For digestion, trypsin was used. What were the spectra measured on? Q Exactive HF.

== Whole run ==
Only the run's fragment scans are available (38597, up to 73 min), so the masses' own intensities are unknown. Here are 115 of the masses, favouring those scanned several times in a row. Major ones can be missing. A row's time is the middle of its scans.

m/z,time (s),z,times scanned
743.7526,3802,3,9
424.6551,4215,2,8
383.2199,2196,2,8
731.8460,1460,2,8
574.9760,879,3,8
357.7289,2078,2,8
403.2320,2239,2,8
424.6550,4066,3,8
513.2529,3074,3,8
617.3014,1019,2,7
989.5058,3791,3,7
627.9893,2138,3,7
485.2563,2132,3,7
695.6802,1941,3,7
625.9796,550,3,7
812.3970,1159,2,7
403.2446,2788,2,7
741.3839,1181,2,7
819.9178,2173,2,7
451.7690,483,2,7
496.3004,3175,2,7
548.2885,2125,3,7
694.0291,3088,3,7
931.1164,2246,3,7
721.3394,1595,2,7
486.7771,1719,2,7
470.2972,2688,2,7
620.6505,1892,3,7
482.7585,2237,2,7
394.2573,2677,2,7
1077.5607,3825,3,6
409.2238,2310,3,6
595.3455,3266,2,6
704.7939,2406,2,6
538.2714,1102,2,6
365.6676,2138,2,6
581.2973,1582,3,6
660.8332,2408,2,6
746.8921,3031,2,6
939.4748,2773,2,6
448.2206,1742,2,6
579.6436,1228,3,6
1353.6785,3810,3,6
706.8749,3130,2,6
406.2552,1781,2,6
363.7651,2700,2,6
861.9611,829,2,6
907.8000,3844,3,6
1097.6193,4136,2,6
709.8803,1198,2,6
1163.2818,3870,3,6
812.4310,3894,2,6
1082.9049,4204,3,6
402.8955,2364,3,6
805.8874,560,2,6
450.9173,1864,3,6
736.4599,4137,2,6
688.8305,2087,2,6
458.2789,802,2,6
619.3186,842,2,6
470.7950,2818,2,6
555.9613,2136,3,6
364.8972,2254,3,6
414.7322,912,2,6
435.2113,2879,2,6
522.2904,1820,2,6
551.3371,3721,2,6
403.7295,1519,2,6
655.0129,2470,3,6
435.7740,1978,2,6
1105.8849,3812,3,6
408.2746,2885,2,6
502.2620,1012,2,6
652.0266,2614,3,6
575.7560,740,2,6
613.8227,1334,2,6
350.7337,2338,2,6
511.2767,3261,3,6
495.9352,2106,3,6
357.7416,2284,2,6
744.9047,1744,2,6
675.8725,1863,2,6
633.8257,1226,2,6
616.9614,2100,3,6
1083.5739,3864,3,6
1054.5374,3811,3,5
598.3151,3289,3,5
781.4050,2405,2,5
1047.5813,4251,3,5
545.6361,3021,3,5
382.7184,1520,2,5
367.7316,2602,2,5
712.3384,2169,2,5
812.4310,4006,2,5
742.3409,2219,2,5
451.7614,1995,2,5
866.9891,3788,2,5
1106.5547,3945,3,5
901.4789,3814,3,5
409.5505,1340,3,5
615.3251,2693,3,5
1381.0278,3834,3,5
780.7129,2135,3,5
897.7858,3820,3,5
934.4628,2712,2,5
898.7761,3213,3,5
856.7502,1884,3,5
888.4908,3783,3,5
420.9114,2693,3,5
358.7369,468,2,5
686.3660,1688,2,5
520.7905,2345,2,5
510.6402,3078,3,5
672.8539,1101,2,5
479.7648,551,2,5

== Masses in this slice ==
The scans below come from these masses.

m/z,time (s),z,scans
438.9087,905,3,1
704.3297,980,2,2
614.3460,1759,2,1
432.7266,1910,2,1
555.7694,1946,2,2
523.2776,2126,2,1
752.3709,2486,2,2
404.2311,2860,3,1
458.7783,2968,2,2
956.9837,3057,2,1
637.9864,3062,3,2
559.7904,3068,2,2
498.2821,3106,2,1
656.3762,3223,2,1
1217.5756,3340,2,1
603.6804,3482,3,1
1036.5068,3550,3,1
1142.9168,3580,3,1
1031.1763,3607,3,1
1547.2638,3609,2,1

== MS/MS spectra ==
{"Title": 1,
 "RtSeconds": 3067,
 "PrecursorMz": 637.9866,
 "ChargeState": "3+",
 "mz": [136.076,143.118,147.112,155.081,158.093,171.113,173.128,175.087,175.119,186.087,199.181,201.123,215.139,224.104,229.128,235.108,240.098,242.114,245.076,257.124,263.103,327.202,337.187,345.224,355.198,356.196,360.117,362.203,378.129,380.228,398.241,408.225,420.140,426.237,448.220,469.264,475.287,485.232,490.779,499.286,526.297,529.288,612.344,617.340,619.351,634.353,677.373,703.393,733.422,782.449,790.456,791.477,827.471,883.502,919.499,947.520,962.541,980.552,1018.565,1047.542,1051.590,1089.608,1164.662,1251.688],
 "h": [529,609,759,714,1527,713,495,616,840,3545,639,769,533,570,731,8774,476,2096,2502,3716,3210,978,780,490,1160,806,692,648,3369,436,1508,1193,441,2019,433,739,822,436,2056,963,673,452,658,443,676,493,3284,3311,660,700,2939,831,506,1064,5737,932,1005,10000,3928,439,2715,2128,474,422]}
Annotated peaks:
y1 +K: 147.112
y4 +GGT: 362.203
y5 +L: 475.287
y6 +H: 612.344
y8 +GL: 782.449
y9 +T: 883.502
y10 +P: 980.552
y10²⁺: 490.779
y11 +A: 1051.590
y11²⁺: 526.297
y12 +L: 1164.662
y15²⁺ +PGS: 703.393
b2 +DF: 263.103
b3 +D: 378.129
y10-H2O: 962.541
b3-H2O: 360.117
a2: 235.108
internal GL-CO: 143.118
internal PG: 155.081
internal GL: 171.113
internal SL-CO: 173.128
internal SL: 201.123
internal PGS-H2O: 224.104
internal PGS: 242.114
internal DE: 245.076
internal PGSL: 355.198
internal PGSLA: 426.237
internal PTGLHL: 619.351
Sequence: DFDEPGSLAPTGLHLGGTK [99%]

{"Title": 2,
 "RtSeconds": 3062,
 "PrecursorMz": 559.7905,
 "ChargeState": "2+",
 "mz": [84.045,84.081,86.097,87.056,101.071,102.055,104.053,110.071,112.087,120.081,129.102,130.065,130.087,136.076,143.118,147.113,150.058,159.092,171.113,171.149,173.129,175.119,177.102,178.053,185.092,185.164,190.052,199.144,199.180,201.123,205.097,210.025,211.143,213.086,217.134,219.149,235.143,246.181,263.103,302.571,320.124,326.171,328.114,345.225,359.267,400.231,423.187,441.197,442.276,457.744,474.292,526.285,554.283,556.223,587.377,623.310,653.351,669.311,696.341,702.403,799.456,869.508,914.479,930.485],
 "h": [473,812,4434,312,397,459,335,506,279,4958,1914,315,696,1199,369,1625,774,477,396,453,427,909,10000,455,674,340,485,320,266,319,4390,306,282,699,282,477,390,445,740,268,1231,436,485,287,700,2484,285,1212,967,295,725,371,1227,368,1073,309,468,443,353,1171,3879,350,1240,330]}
Annotated peaks: no assignments
Sequence: no confident match

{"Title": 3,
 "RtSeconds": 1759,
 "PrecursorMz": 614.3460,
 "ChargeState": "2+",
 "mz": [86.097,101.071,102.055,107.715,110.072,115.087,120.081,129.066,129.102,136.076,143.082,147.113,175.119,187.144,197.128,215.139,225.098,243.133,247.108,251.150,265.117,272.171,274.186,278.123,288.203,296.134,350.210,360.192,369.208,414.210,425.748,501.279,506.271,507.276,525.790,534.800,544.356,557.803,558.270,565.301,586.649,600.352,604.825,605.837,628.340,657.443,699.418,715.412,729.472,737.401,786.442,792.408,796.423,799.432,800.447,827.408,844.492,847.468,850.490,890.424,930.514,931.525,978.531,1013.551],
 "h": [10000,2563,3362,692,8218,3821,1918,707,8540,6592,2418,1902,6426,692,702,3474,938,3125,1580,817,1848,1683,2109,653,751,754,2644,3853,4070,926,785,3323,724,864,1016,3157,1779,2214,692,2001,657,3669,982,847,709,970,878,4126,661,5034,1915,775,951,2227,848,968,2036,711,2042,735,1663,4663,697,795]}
Annotated peaks:
y1 +R: 175.119
y2 +P: 272.171
y4 +TQ: 501.279
y5 +V: 600.352
y6 +H: 737.401
y6²⁺: 369.208
y7 +L: 850.490
y7²⁺: 425.748
y8 +Y: 1013.551
y8²⁺: 507.276
y9²⁺ +T: 557.803
b2 +LT: 215.139
b5 +YLH: 628.340
b2-H2O: 197.128
b3-H2O: 360.192
a2: 187.144
a3: 350.210
prec-NH3²⁺: 605.837
internal TY-H2O: 247.108
internal LH: 251.150
internal TY: 265.117
internal YLH: 414.210
immonium L/I: 86.097
immonium Q: 101.071
immonium H: 110.072
immonium Y: 136.076
Sequence: LTYLHVTQPR [99%]

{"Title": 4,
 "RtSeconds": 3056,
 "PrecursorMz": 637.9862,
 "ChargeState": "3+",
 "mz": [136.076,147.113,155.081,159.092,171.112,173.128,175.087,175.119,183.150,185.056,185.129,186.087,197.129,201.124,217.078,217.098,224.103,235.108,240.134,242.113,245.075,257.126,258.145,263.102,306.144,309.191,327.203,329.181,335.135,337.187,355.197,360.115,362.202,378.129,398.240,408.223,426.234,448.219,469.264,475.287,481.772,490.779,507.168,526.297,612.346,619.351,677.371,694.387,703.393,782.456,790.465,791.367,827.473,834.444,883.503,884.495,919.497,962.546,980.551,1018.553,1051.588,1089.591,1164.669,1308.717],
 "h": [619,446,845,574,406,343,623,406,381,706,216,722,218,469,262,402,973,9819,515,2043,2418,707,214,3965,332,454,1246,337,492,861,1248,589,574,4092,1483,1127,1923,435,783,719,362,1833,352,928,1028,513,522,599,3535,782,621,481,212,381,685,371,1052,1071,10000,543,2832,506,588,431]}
The same precursor as scan 1 and at about the same time. Recurring here: that scan's y8, y9, y10, y10²⁺, y11, y11²⁺, y12 and y15²⁺.
Annotated peaks:
y1 +K: 147.113
y4 +GGT: 362.202
y5 +L: 475.287
y6 +H: 612.346
y8 +GL: 782.456
y9 +T: 883.503
y10 +P: 980.551
y10²⁺: 490.779
y11 +A: 1051.588
y11²⁺: 526.297
y12 +L: 1164.669
y14 +GS: 1308.717
y15²⁺ +P: 703.393
b2 +DF: 263.102
b3 +D: 378.129
b4 +E: 507.168
y10-H2O: 962.546
y10-H2O²⁺: 481.772
y15-H2O²⁺: 694.387
b3-H2O: 360.115
a2: 235.108
internal PG: 155.081
internal GL: 171.112
internal SL-CO: 173.128
internal LA: 185.129
internal SL: 201.124
internal PGS-H2O: 224.103
internal GSL-H2O: 240.134
internal PGS: 242.113
internal DE: 245.075
internal GSL: 258.145
internal GSLA: 329.181
internal PGSL: 355.197
internal PGSLA: 426.234
internal PTGLHL: 619.351
Sequence: DFDEPGSLAPTGLHLGGTK [99%]

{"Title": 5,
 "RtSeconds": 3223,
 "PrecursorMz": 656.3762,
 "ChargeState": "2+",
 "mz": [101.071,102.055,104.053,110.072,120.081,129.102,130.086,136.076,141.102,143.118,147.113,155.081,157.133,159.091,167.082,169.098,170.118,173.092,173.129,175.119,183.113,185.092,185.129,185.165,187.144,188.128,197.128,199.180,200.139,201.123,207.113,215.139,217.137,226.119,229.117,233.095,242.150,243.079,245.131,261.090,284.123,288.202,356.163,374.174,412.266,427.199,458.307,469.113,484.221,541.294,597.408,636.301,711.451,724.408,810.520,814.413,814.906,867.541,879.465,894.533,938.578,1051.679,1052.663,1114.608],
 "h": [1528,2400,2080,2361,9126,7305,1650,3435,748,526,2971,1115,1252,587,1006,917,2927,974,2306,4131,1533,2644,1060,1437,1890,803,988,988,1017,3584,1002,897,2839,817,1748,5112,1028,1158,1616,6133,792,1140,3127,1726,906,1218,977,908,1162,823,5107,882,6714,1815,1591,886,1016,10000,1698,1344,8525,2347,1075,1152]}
Annotated peaks:
y1 +R: 175.119
y2 +I: 288.202
y5 +PVI: 597.408
y6 +N: 711.451
y7 +V: 810.520
y8 +G: 867.541
y9 +A: 938.578
b2 +EM: 261.090
b3 +L: 374.174
b2-H2O: 243.079
b3-H2O: 356.163
b4-H2O: 427.199
b5-H2O: 484.221
a1: 102.055
a2: 233.095
internal LA-CO: 157.133
internal LA: 185.129
internal PV: 197.128
internal ML-CO: 217.137
internal LAG: 242.150
internal ML: 245.131
immonium M: 104.053
Sequence: EMLAGVNPVIIR [99%]

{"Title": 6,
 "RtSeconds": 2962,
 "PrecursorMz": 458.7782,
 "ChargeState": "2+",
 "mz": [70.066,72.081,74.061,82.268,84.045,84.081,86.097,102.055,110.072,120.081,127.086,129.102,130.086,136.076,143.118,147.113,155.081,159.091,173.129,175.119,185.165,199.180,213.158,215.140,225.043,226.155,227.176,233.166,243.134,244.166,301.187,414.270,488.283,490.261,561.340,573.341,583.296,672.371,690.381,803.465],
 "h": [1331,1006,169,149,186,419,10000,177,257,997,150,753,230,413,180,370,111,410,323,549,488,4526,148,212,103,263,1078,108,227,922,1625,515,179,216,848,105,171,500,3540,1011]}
Annotated peaks:
y1 +K: 147.113
y2 +P: 244.166
y3 +G: 301.187
y4 +I: 414.270
y5 +F: 561.340
y6 +E: 690.381
y7 +L: 803.465
b2 +LL: 227.176
y1-H2O: 129.102
y1-NH3: 130.086
y2-H2O: 226.155
y6-H2O: 672.371
a2: 199.180
internal GP-CO: 127.086
internal GP: 155.081
internal LE-CO: 215.140
internal LE: 243.134
immonium P: 70.066
immonium E-H2O: 84.045
immonium K-NH3: 84.081
immonium L/I: 86.097
immonium E: 102.055
immonium F: 120.081
Sequence: LLEFIGPK [99%]

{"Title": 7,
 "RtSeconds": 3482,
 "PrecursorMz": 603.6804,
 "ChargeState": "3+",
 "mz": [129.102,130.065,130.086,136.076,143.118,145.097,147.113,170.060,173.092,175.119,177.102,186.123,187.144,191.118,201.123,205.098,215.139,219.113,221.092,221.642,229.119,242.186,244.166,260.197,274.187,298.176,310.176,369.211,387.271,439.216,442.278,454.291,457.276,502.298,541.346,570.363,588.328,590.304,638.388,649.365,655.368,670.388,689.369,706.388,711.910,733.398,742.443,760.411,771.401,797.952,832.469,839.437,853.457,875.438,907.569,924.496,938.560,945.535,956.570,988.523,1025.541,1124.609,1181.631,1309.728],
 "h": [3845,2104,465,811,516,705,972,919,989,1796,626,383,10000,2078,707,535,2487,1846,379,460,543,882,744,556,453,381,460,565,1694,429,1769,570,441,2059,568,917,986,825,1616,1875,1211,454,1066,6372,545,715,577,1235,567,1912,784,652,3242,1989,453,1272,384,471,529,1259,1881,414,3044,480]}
Annotated peaks:
y1 +R: 175.119
y2 +V: 274.187
y3 +L: 387.271
y4 +D: 502.298
y5 +F: 649.365
y6 +G: 706.388
y7 +F: 853.457
y8 +A: 924.496
y9 +T: 1025.541
y10 +V: 1124.609
y11 +G: 1181.631
y12 +K: 1309.728
y12²⁺: 655.368
y13²⁺ +L: 711.910
y15²⁺ +TA: 797.952
b2 +TL: 215.139
b10: 956.570
b3-H2O: 298.176
b4-H2O: 369.211
b10-H2O: 938.560
a2: 187.144
internal TA-CO: 145.097
internal TA: 173.092
internal FG-CO: 177.102
internal KG: 186.123
internal VT: 201.123
internal FG: 205.098
internal DL: 229.119
internal LK: 242.186
Sequence: TLTALKGVTAFGFDLVR [99%]
Likely interfering peptide: AFLDATGGLWR (2+), giving b2 219.113, y5 588.328, y6 689.369, y7 760.411, y8 875.438, y9 988.523

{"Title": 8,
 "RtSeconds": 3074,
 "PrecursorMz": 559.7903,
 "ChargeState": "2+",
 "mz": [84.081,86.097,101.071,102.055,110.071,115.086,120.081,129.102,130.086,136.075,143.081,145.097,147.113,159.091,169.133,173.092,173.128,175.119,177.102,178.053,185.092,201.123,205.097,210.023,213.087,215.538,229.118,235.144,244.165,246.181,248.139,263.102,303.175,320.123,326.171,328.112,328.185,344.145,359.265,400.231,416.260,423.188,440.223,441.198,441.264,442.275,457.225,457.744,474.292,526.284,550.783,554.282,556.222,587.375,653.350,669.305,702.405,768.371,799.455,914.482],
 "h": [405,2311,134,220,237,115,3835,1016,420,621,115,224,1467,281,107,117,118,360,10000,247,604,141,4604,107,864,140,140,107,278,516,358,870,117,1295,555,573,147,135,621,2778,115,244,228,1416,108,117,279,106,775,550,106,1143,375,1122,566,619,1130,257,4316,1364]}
Annotated peaks: no assignments
Sequence: none found

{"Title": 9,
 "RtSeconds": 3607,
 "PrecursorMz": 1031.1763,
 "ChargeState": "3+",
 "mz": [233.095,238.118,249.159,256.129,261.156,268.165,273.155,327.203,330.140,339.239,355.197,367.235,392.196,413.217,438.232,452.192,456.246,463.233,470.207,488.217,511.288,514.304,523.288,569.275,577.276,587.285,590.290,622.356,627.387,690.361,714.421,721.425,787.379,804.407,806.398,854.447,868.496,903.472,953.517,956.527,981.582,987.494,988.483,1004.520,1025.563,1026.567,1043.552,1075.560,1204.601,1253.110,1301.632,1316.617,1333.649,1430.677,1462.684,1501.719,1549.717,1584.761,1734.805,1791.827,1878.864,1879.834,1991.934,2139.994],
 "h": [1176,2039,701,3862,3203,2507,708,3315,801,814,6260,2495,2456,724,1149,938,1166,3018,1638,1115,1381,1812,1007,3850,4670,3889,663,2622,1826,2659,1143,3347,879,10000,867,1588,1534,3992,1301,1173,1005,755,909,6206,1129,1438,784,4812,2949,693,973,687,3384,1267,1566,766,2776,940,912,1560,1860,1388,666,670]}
Annotated peaks:
y2 +NK: 261.156
y3 +M: 392.196
y4 +A: 463.233
y5 +N: 577.276
y6 +L: 690.361
y7 +N: 804.407
y8 +V: 903.472
y9 +T: 1004.520
y10 +A: 1075.560
y11 +E: 1204.601
y12 +E: 1333.649
y13 +E: 1462.684
y14 +S: 1549.717
y16 +GQ: 1734.805
y17 +G: 1791.827
y18 +S: 1878.864
y19 +L: 1991.934
y24²⁺: 1253.110
b5: 488.217
b6 +V: 587.285
b9 +PAV: 854.447
b10 +V: 953.517
y7-NH3: 787.379
y9-NH3: 987.494
y12-NH3: 1316.617
b5-H2O: 470.207
b6-CH4SO: 523.288
b6-H2O: 569.275
internal AVP: 268.165
internal VNL: 327.203
internal SGGQ: 330.140
internal VPAV: 367.235
internal NLNA: 413.217
internal PAVVF: 514.304
internal PAVVFL: 627.387
Sequence: TM(+15.99)PAAVPAVVFLSGGQSEEEATVNLNAMNK [98%]

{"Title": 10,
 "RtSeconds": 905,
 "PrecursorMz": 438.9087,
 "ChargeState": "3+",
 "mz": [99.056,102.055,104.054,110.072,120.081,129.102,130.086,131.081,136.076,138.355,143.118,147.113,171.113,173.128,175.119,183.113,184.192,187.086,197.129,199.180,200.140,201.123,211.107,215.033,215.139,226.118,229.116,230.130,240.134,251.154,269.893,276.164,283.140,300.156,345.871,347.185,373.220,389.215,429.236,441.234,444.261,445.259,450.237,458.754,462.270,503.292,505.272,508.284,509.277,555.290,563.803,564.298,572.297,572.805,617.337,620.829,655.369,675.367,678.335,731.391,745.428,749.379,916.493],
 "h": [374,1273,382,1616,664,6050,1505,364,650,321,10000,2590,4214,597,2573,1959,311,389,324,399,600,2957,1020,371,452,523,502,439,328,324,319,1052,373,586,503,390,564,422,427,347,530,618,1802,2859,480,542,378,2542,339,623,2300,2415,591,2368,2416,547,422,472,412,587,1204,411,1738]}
Annotated peaks:
y1 +R: 175.119
y2 +T: 276.164
y4 +NL: 503.292
y5 +N: 617.337
y6 +K: 745.428
y6²⁺: 373.220
y8 +GN: 916.493
y8²⁺: 458.754
y9²⁺ +V: 508.284
y10²⁺ +E: 572.805
b2 +AV: 171.113
b3 +E: 300.156
y8-NH3²⁺: 450.237
y10-H2O²⁺: 563.803
y10-NH3²⁺: 564.298
a2: 143.118
internal LT-H2O: 197.129
internal VE-CO: 201.123
internal VE-H2O: 211.107
internal LT: 215.139
internal VE: 229.116
immonium E: 102.055
Sequence: AVEVGNKNNLTR [99%]

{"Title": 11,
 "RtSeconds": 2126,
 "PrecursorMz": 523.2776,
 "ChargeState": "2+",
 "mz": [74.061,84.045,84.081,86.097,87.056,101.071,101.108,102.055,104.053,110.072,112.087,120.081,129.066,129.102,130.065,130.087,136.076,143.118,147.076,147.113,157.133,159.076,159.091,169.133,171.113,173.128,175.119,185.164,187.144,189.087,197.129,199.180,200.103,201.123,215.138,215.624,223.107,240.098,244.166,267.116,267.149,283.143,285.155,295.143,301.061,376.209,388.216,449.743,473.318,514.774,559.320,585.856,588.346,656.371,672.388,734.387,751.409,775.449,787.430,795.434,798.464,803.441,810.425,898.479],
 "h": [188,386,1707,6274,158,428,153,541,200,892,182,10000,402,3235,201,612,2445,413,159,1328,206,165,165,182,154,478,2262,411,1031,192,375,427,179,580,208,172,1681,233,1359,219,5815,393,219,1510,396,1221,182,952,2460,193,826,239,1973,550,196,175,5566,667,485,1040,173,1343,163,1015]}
Annotated peaks:
y1 +R: 175.119
y4 +GLK: 473.318
y5 +D: 588.346
y6 +Y: 751.409
y6²⁺: 376.209
y7 +F: 898.479
y7²⁺: 449.743
b2 +FF: 295.143
y6-NH3: 734.387
a2: 267.149
internal GL-CO: 143.118
internal GL: 171.113
immonium K-NH3: 84.081
immonium L/I: 86.097
immonium K: 101.108
immonium R-NH3: 112.087
immonium F: 120.081
immonium Y: 136.076
Sequence: FFYDGLKR [99%]

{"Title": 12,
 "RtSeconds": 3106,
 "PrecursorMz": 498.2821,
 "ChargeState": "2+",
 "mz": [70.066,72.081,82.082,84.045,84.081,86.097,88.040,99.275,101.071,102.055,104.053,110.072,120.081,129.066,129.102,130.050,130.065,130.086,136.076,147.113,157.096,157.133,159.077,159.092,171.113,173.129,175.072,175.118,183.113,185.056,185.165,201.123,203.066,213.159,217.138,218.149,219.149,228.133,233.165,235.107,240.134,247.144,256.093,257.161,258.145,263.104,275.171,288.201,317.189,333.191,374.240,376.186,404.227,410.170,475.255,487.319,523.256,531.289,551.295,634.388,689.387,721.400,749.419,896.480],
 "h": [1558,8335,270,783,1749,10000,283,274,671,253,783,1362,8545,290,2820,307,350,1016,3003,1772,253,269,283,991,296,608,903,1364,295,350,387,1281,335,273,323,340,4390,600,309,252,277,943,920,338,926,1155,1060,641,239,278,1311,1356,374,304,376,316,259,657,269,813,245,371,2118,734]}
Annotated peaks:
y1 +K: 147.113
y2 +Q: 275.171
y3 +V: 374.240
y4 +I: 487.319
y5 +F: 634.388
y6 +D: 749.419
y7 +F: 896.480
b2 +VF: 247.144
y1-H2O: 129.102
y1-NH3: 130.086
y2-H2O: 257.161
y2-NH3: 258.145
a2: 219.149
internal IV-CO: 185.165
internal IV: 213.159
internal VQ: 228.133
internal FD-CO: 235.107
internal FD: 263.104
internal DFI: 376.186
internal FDF: 410.170
internal DFIV: 475.255
internal FDFI: 523.256
immonium V: 72.081
immonium Q-NH3: 84.045
immonium K-NH3: 84.081
immonium L/I: 86.097
immonium D: 88.040
immonium Q: 101.071
immonium F: 120.081
Sequence: VFDFIVQK [99%]

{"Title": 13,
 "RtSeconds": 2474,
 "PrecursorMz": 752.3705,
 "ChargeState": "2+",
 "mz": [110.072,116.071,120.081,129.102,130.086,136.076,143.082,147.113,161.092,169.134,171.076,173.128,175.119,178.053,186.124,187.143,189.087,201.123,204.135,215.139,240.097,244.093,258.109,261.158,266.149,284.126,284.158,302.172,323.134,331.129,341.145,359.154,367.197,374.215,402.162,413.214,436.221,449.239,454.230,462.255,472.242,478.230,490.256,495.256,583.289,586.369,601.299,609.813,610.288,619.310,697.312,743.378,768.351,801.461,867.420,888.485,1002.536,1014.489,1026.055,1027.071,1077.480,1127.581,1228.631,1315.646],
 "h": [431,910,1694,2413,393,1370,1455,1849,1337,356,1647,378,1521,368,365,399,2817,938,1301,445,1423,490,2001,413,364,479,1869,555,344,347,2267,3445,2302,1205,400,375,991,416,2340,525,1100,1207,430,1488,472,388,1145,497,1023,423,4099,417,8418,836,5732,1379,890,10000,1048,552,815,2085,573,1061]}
Annotated peaks:
y1 +K: 147.113
y2 +G: 204.135
y3 +Y: 367.197
y4 +Q: 495.256
y5 +D: 610.288
y6 +S: 697.312
y7 +A: 768.351
y8 +V: 867.420
y9 +F: 1014.489
y10 +L: 1127.581
y11 +T: 1228.631
y12 +S: 1315.646
b2 +ST: 189.087
b5 +STL: 490.256
y1-H2O: 129.102
y1-NH3: 130.086
y2-H2O: 186.124
y4-NH3: 478.230
b2-H2O: 171.076
b3-H2O: 258.109
b4-H2O: 359.154
b5-H2O: 472.242
b6-H2O: 619.310
a2: 161.092
a5: 462.255
internal TL-CO: 187.143
internal TL: 215.139
internal DQ: 244.093
internal LF: 261.158
internal STL-H2O: 284.158
internal STL: 302.172
internal ASDQ: 402.162
internal STLF: 449.239
immonium F: 120.081
immonium Y: 136.076
Sequence: STSTLFVASDQYGK [99%]

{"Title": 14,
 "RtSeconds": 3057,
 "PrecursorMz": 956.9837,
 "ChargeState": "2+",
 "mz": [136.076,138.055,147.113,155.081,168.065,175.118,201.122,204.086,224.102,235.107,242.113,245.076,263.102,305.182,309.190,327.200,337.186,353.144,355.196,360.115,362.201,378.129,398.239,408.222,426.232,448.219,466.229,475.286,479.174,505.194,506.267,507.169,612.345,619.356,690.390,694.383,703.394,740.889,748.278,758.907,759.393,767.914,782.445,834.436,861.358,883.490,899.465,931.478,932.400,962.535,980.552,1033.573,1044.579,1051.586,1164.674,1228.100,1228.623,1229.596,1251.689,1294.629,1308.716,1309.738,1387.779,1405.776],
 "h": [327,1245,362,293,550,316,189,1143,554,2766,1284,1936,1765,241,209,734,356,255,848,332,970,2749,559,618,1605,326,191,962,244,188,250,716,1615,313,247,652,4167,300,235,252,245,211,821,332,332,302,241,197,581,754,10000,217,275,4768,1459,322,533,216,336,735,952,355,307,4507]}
Annotated peaks:
y1 +K: 147.113
y3 +GT: 305.182
y4 +G: 362.201
y5 +L: 475.286
y6 +H: 612.345
y8 +GL: 782.445
y9 +T: 883.490
y10 +P: 980.552
y11 +A: 1051.586
y12 +L: 1164.674
y13 +S: 1251.689
y14 +G: 1308.716
y15 +P: 1405.776
y15²⁺: 703.394
y16²⁺ +E: 767.914
b2 +DF: 263.102
b3 +D: 378.129
b4 +E: 507.169
b7 +PGS: 748.278
b8 +L: 861.358
b9 +A: 932.400
y10-H2O: 962.535
y11-H2O: 1033.573
y15-H2O: 1387.779
y15-H2O²⁺: 694.383
y16-H2O²⁺: 758.907
y16-NH3²⁺: 759.393
b3-H2O: 360.115
a2: 235.107
a4: 479.174
internal PG: 155.081
internal SL: 201.122
internal PGS-H2O: 224.102
internal PGS: 242.113
internal DE: 245.076
internal PGSL: 355.196
internal PGSLA: 426.232
internal PTGLH: 506.267
internal PTGLHL: 619.356
Sequence: DFDEPGSLAPTGLHLGGTK isolated at M+1 [99%]

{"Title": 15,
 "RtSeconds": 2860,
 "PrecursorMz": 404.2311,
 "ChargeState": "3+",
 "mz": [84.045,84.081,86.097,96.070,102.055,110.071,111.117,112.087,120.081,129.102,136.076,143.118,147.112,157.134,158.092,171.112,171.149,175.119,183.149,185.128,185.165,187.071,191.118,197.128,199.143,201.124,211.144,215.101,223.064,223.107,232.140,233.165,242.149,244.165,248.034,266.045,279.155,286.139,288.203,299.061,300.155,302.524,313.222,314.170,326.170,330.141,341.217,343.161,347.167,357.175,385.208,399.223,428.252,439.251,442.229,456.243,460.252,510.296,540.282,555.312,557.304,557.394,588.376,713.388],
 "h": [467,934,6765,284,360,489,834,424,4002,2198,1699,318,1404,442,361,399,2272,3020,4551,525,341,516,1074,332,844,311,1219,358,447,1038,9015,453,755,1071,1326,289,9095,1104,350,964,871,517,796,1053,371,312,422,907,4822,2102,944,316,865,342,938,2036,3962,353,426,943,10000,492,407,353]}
Annotated peaks:
y1 +R: 175.119
y2 +G: 232.140
y3 +D: 347.167
y4 +I: 460.252
y5 +P: 557.304
y5²⁺: 279.155
y7 +GV: 713.388
b2 +VV: 199.143
b3 +D: 314.170
b4 +A: 385.208
b6 +LG: 555.312
y1-NH3: 158.092
y3-NH3: 330.141
y5-NH3: 540.282
a2: 171.149
internal LG-CO: 143.118
internal AL-CO: 157.134
internal LG: 171.112
internal PI-CO: 183.149
internal AL: 185.128
internal DA: 187.071
internal VP: 197.128
internal PI: 211.144
internal VD: 215.101
internal ALG: 242.149
internal VDA: 286.139
internal DAL: 300.155
internal PID: 326.170
internal ALGV: 341.217
internal DALG: 357.175
internal VDAL: 399.223
immonium L/I: 86.097
immonium R-NH3: 112.087
Sequence: VVDALGVPIDGR [99%]

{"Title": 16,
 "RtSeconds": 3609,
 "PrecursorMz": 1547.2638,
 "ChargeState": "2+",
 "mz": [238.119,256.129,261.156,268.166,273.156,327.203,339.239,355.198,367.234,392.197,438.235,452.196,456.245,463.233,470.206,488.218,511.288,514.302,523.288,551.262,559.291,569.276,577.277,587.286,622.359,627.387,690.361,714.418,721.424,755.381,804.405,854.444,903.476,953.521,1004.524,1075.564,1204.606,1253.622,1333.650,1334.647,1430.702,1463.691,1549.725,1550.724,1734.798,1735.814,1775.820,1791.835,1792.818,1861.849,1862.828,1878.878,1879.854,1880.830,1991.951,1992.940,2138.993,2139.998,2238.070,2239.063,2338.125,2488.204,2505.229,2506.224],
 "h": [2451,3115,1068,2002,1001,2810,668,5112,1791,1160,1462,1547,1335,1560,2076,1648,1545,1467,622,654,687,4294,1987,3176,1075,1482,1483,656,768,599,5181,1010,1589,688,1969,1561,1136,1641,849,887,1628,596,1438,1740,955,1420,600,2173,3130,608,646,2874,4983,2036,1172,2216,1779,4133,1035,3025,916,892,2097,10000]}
Annotated peaks:
y2 +NK: 261.156
y3 +M: 392.197
y4 +A: 463.233
y5 +N: 577.277
y6 +L: 690.361
y7 +N: 804.405
y8 +V: 903.476
y9 +T: 1004.524
y10 +A: 1075.564
y11 +E: 1204.606
y12 +E: 1333.650
y14 +SE: 1549.725
y16 +GQ(+0.98): 1735.814
y17 +G: 1792.818
y18 +S: 1879.854
y19 +L: 1992.940
y20 +F: 2139.998
y21 +V: 2239.063
y22 +V: 2338.125
y24 +PA: 2506.224
y24²⁺: 1253.622
b5: 488.218
b6 +V: 587.286
b8 +PA: 755.381
b9 +V: 854.444
b10 +V: 953.521
y18-H2O: 1861.849
y18-NH3: 1862.828
y24-H2O: 2488.204
b5-H2O: 470.206
b6-CH4SO: 523.288
b6-H2O: 569.276
a6: 559.291
internal AVP: 268.166
internal VNL: 327.203
internal VPAV: 367.234
internal PAVVF: 514.302
internal PAVVFL: 627.387
y12+i: 1334.647
y14+i: 1550.724
Sequence: TM(+15.99)PAAVPAVVFLSGGQ(+0.98)SEEEATVNLNAMNK isolated at M+1 [80%]; alternatively TM(+15.99)PAAVPAVVFLSGGQSEEEATVNLNAMNK isolated at M+2 [5%]

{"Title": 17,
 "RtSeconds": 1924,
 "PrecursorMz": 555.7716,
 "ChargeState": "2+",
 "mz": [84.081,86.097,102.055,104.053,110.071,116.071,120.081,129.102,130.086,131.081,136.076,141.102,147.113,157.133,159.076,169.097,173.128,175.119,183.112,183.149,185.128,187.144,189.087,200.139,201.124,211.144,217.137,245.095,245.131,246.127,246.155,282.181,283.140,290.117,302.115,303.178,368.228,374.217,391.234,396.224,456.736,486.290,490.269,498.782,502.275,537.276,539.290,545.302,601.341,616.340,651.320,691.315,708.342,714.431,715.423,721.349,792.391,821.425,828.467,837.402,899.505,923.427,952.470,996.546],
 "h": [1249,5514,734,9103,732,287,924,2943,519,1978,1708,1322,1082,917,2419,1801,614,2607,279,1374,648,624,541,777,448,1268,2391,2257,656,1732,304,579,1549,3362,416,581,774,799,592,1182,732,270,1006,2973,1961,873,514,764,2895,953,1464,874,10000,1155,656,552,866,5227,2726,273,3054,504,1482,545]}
Annotated peaks:
y1 +R: 175.119
y2 +Q: 303.178
y4 +SF: 537.276
y5 +N: 651.320
y6 +G: 708.342
y7 +L: 821.425
y8 +M: 952.470
b2 +SA: 159.076
b3 +M: 290.117
y6-NH3: 691.315
a2: 131.081
internal ML-CO: 217.137
internal ML: 245.131
immonium L/I: 86.097
immonium M: 104.053
immonium F: 120.081
Sequence: SAMLGNSFQR [95%]
Likely interfering peptide: LPANLVQAQR (2+), giving b2 211.144, b3 282.181, y3 374.217, b4 396.224, y4 502.275, y5 601.341, y7 828.467, y8 899.505

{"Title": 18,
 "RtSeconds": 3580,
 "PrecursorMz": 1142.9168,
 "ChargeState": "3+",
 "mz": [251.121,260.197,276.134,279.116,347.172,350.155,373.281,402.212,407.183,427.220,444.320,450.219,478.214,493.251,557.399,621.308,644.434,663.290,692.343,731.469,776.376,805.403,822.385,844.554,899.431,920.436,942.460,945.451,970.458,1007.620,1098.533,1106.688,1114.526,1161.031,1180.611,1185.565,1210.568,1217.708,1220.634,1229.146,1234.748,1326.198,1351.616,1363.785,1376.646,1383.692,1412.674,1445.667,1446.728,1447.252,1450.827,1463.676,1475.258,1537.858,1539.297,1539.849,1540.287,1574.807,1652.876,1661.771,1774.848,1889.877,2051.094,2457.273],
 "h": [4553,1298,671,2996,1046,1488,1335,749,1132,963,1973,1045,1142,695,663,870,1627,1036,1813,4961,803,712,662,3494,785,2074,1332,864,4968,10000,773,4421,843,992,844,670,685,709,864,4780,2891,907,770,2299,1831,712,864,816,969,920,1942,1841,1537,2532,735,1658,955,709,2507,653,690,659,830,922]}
Annotated peaks:
y2 +LK: 260.197
y3 +L: 373.281
y4 +A: 444.320
y5 +L: 557.399
y6 +S: 644.434
y7 +S: 731.469
y8 +I: 844.554
y9 +Y: 1007.620
y10 +V: 1106.688
y11 +Q: 1234.748
y12 +E: 1363.785
y13 +S: 1450.827
y14 +S: 1537.858
y15 +D: 1652.876
y19: 2051.094
y22²⁺ +PPD: 1180.611
y23 +P: 2457.273
y23²⁺: 1229.146
y25²⁺ +GH: 1326.198
y28²⁺ +GAL: 1446.728
y29²⁺ +G: 1475.258
y31²⁺ +GA: 1539.297
y32²⁺ +A: 1574.807
b2 +MF: 279.116
b3 +A: 350.155
b4 +G: 407.183
b5 +A: 478.214
b8 +GGA: 663.290
b9 +L: 776.376
b11 +GH: 970.458
b15: 1376.646
b16 +S: 1463.676
b18 +PT: 1661.771
b19 +L: 1774.848
b20 +D: 1889.877
b20²⁺: 945.451
b24²⁺: 1161.031
b25²⁺ +V: 1210.568
y11-NH3: 1217.708
y23-NH3²⁺: 1220.634
b16-H2O: 1445.667
b18-H2O²⁺: 822.385
a2: 251.121
a5: 450.219
a11: 942.460
internal FAG: 276.134
internal FAGA: 347.172
internal PTLD: 427.220
Sequence: MFAGAGGALGHPPPDSPTLDSSEQVYISSLALLK [99%]

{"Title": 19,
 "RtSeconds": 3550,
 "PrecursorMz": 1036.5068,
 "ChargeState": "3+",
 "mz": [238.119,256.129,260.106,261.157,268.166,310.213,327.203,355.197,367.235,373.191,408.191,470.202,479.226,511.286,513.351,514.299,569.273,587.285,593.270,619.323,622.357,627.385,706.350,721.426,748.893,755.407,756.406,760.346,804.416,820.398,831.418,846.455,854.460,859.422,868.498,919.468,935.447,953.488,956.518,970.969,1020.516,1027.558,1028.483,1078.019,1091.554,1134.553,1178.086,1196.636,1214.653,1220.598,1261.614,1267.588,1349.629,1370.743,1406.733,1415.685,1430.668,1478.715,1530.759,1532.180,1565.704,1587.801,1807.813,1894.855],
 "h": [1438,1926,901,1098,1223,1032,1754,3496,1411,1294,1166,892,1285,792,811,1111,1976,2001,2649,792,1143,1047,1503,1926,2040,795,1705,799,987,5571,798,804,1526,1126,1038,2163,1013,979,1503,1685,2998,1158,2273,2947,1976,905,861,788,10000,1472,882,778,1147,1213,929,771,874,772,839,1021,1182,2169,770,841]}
Relative to scan 9, this peptide measures about 15.99 Da heavier. The peaks in common include that scan's b6, b9 and y2. Shifted by that mass: that scan's y3 to 408.191, y4 to 479.226, y5 to 593.270, y6 to 706.350, y7 to 820.398.
Annotated peaks:
y2 +NK: 261.157
y3 +M(+15.99): 408.191
y4 +A: 479.226
y5 +N: 593.270
y6 +L: 706.350
y7 +N: 820.398
y8 +V: 919.468
y9 +T: 1020.516
y10 +A: 1091.554
y11 +E: 1220.598
y12 +E: 1349.629
y14 +SE: 1565.704
y17 +GGQ: 1807.813
y18 +S: 1894.855
y20²⁺ +FL: 1078.019
b6: 587.285
b9 +PAV: 854.460
y9-CH4SO: 956.518
y10-CH4SO: 1027.558
b5-H2O: 470.202
b6-H2O: 569.273
internal AVP: 268.166
internal VNL: 327.203
internal VPAV: 367.235
internal PAVVF: 514.299
internal PAVVFL: 627.385
Sequence: TM(+15.99)PAAVPAVVFLSGGQSEEEATVNLNAM(+15.99)NK [99%]

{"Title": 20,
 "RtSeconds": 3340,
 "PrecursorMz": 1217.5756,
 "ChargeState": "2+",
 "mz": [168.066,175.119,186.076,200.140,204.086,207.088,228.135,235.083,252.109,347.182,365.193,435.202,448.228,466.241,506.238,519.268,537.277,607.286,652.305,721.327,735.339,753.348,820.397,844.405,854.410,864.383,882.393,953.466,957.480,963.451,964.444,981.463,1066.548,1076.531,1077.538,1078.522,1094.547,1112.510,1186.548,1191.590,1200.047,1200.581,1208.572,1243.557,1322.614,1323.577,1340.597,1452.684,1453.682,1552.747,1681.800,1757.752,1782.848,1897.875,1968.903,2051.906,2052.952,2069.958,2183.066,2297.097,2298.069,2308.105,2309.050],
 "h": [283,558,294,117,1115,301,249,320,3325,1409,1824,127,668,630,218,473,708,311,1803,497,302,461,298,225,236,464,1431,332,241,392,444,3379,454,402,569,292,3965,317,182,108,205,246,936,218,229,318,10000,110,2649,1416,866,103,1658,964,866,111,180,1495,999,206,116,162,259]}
Annotated peaks:
y1 +R: 175.119
y3 +ME: 435.202
y4 +A: 506.238
y5 +T: 607.286
y6 +N: 721.327
y7 +V: 820.397
y15: 1782.848
y16 +D: 1897.875
y17 +A: 1968.903
y18 +T: 2069.958
y20 +NI: 2297.097
b2 +HN: 252.109
b3 +I: 365.193
b4 +T: 466.241
b5 +A: 537.277
b6 +D: 652.305
b2-NH3: 235.083
b3-H2O: 347.182
b4-H2O: 448.228
b5-H2O: 519.268
prec-H2O²⁺: 1208.572
Sequence: HNITADVEVIPM(+15.99)DYVNTAMER [99%]

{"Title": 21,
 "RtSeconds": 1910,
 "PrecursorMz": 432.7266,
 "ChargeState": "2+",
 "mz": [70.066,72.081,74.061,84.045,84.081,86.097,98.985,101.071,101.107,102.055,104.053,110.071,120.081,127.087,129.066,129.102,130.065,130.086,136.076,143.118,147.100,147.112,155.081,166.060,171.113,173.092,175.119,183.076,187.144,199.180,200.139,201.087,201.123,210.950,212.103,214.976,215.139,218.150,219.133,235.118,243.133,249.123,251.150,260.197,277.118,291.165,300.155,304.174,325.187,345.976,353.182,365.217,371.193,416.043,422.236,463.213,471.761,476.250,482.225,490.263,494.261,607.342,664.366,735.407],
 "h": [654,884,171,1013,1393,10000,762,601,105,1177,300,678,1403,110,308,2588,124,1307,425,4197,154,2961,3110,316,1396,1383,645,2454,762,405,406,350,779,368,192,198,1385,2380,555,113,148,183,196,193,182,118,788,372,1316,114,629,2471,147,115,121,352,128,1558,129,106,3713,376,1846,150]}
Annotated peaks:
y1 +K: 147.112
y2 +A: 218.150
y3 +F: 365.217
y4 +E: 494.261
y5 +L: 607.342
y5²⁺: 304.174
y6 +G: 664.366
y7 +A: 735.407
b2 +EA: 201.087
b4 +GL: 371.193
y1-H2O: 129.102
y1-NH3: 130.086
y2-H2O: 200.139
y2-NH3: 201.123
y4-H2O: 476.250
b2-H2O: 183.076
b4-H2O: 353.182
b5-H2O: 482.225
a1: 102.055
a2: 173.092
internal AG-CO: 101.071
internal AG: 129.066
internal GL-CO: 143.118
internal GL: 171.113
internal LE-CO: 215.139
internal LE: 243.133
internal EF-CO: 249.123
internal EF: 277.118
internal GLE: 300.155
immonium E-H2O: 84.045
immonium K-NH3: 84.081
immonium L/I: 86.097
immonium K: 101.107
immonium F: 120.081
Sequence: EAGLEFAK [99%]

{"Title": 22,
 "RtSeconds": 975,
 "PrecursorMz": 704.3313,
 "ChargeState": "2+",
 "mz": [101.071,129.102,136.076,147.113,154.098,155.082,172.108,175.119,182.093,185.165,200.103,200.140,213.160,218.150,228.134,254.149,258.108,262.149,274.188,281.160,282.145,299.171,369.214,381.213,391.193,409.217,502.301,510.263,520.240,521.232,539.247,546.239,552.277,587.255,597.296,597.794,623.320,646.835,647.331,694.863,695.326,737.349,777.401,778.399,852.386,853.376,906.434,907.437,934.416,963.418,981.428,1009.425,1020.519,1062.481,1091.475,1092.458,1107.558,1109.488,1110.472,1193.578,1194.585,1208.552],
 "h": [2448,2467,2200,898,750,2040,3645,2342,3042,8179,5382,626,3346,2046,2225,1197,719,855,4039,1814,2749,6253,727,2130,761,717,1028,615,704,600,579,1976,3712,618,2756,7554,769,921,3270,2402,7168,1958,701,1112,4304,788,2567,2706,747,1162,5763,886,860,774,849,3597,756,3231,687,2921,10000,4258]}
Annotated peaks:
y1 +K: 147.113
y2 +A: 218.150
y3 +Y: 381.213
y5 +GN: 552.277
y6 +A: 623.320
y8 +DN: 852.386
y9 +E: 981.428
y10 +Q: 1109.488
y11 +V: 1208.552
b2 +QA: 200.103
b3 +V: 299.171
y1-H2O: 129.102
y2-H2O: 200.140
y9-H2O: 963.418
y10-H2O: 1091.475
y10-NH3: 1092.458
y10-H2O²⁺: 546.239
b2-H2O: 182.093
b3-H2O: 281.160
b3-NH3: 282.145
b4-H2O: 409.217
b5-NH3: 539.247
b10-H2O: 1009.425
a1: 101.071
a2: 172.108
prec-H2O²⁺: 695.326
internal VQ: 228.134
internal QE: 258.108
immonium Y: 136.076
Sequence: QAVQEDNAGNYAK [99%]

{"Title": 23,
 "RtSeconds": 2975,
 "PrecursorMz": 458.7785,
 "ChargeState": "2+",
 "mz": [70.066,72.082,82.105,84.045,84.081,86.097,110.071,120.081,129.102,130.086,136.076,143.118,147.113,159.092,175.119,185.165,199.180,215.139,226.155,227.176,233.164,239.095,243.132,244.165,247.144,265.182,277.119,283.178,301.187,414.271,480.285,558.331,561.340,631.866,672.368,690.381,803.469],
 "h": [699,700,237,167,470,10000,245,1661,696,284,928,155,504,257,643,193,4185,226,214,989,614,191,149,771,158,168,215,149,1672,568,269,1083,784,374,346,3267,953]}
The same precursor as scan 6 and at about the same time. The peaks in common include scan 6's b2, y1, y2, y3, y4, y5, y6 and y7.
Annotated peaks:
y1 +K: 147.113
y2 +P: 244.165
y3 +G: 301.187
y4 +I: 414.271
y5 +F: 561.340
y6 +E: 690.381
y7 +L: 803.469
b2 +LL: 227.176
y1-H2O: 129.102
y1-NH3: 130.086
y2-H2O: 226.155
y3-H2O: 283.178
y6-H2O: 672.368
a2: 199.180
internal LE-CO: 215.139
internal LE: 243.132
internal EF: 277.119
immonium P: 70.066
immonium E-H2O: 84.045
immonium K-NH3: 84.081
immonium L/I: 86.097
immonium F: 120.081
Sequence: LLEFIGPK [99%]

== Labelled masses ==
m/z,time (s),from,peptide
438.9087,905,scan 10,AVEVGNKNNLTR
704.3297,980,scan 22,QAVQEDNAGNYAK
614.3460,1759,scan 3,LTYLHVTQPR
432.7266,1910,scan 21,EAGLEFAK
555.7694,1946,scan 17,SAMLGNSFQR
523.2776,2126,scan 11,FFYDGLKR
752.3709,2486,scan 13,STSTLFVASDQYGK
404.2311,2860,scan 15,VVDALGVPIDGR
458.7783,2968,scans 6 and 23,LLEFIGPK
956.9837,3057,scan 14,DFDEPGSLAPTGLHLGGTK isolated at M+1
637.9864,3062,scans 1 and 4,DFDEPGSLAPTGLHLGGTK
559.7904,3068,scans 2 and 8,no label
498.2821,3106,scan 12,VFDFIVQK
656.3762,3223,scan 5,EMLAGVNPVIIR
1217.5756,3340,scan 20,HNITADVEVIPM(+15.99)DYVNTAMER
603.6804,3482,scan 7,TLTALKGVTAFGFDLVR
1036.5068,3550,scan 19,TM(+15.99)PAAVPAVVFLSGGQSEEEATVNLNAM(+15.99)NK
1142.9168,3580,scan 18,MFAGAGGALGHPPPDSPTLDSSEQVYISSLALLK
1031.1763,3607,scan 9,TM(+15.99)PAAVPAVVFLSGGQSEEEATVNLNAMNK
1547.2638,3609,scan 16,TM(+15.99)PAAVPAVVFLSGGQ(+0.98)SEEEATVNLNAMNK isolated at M+1 (uncertain)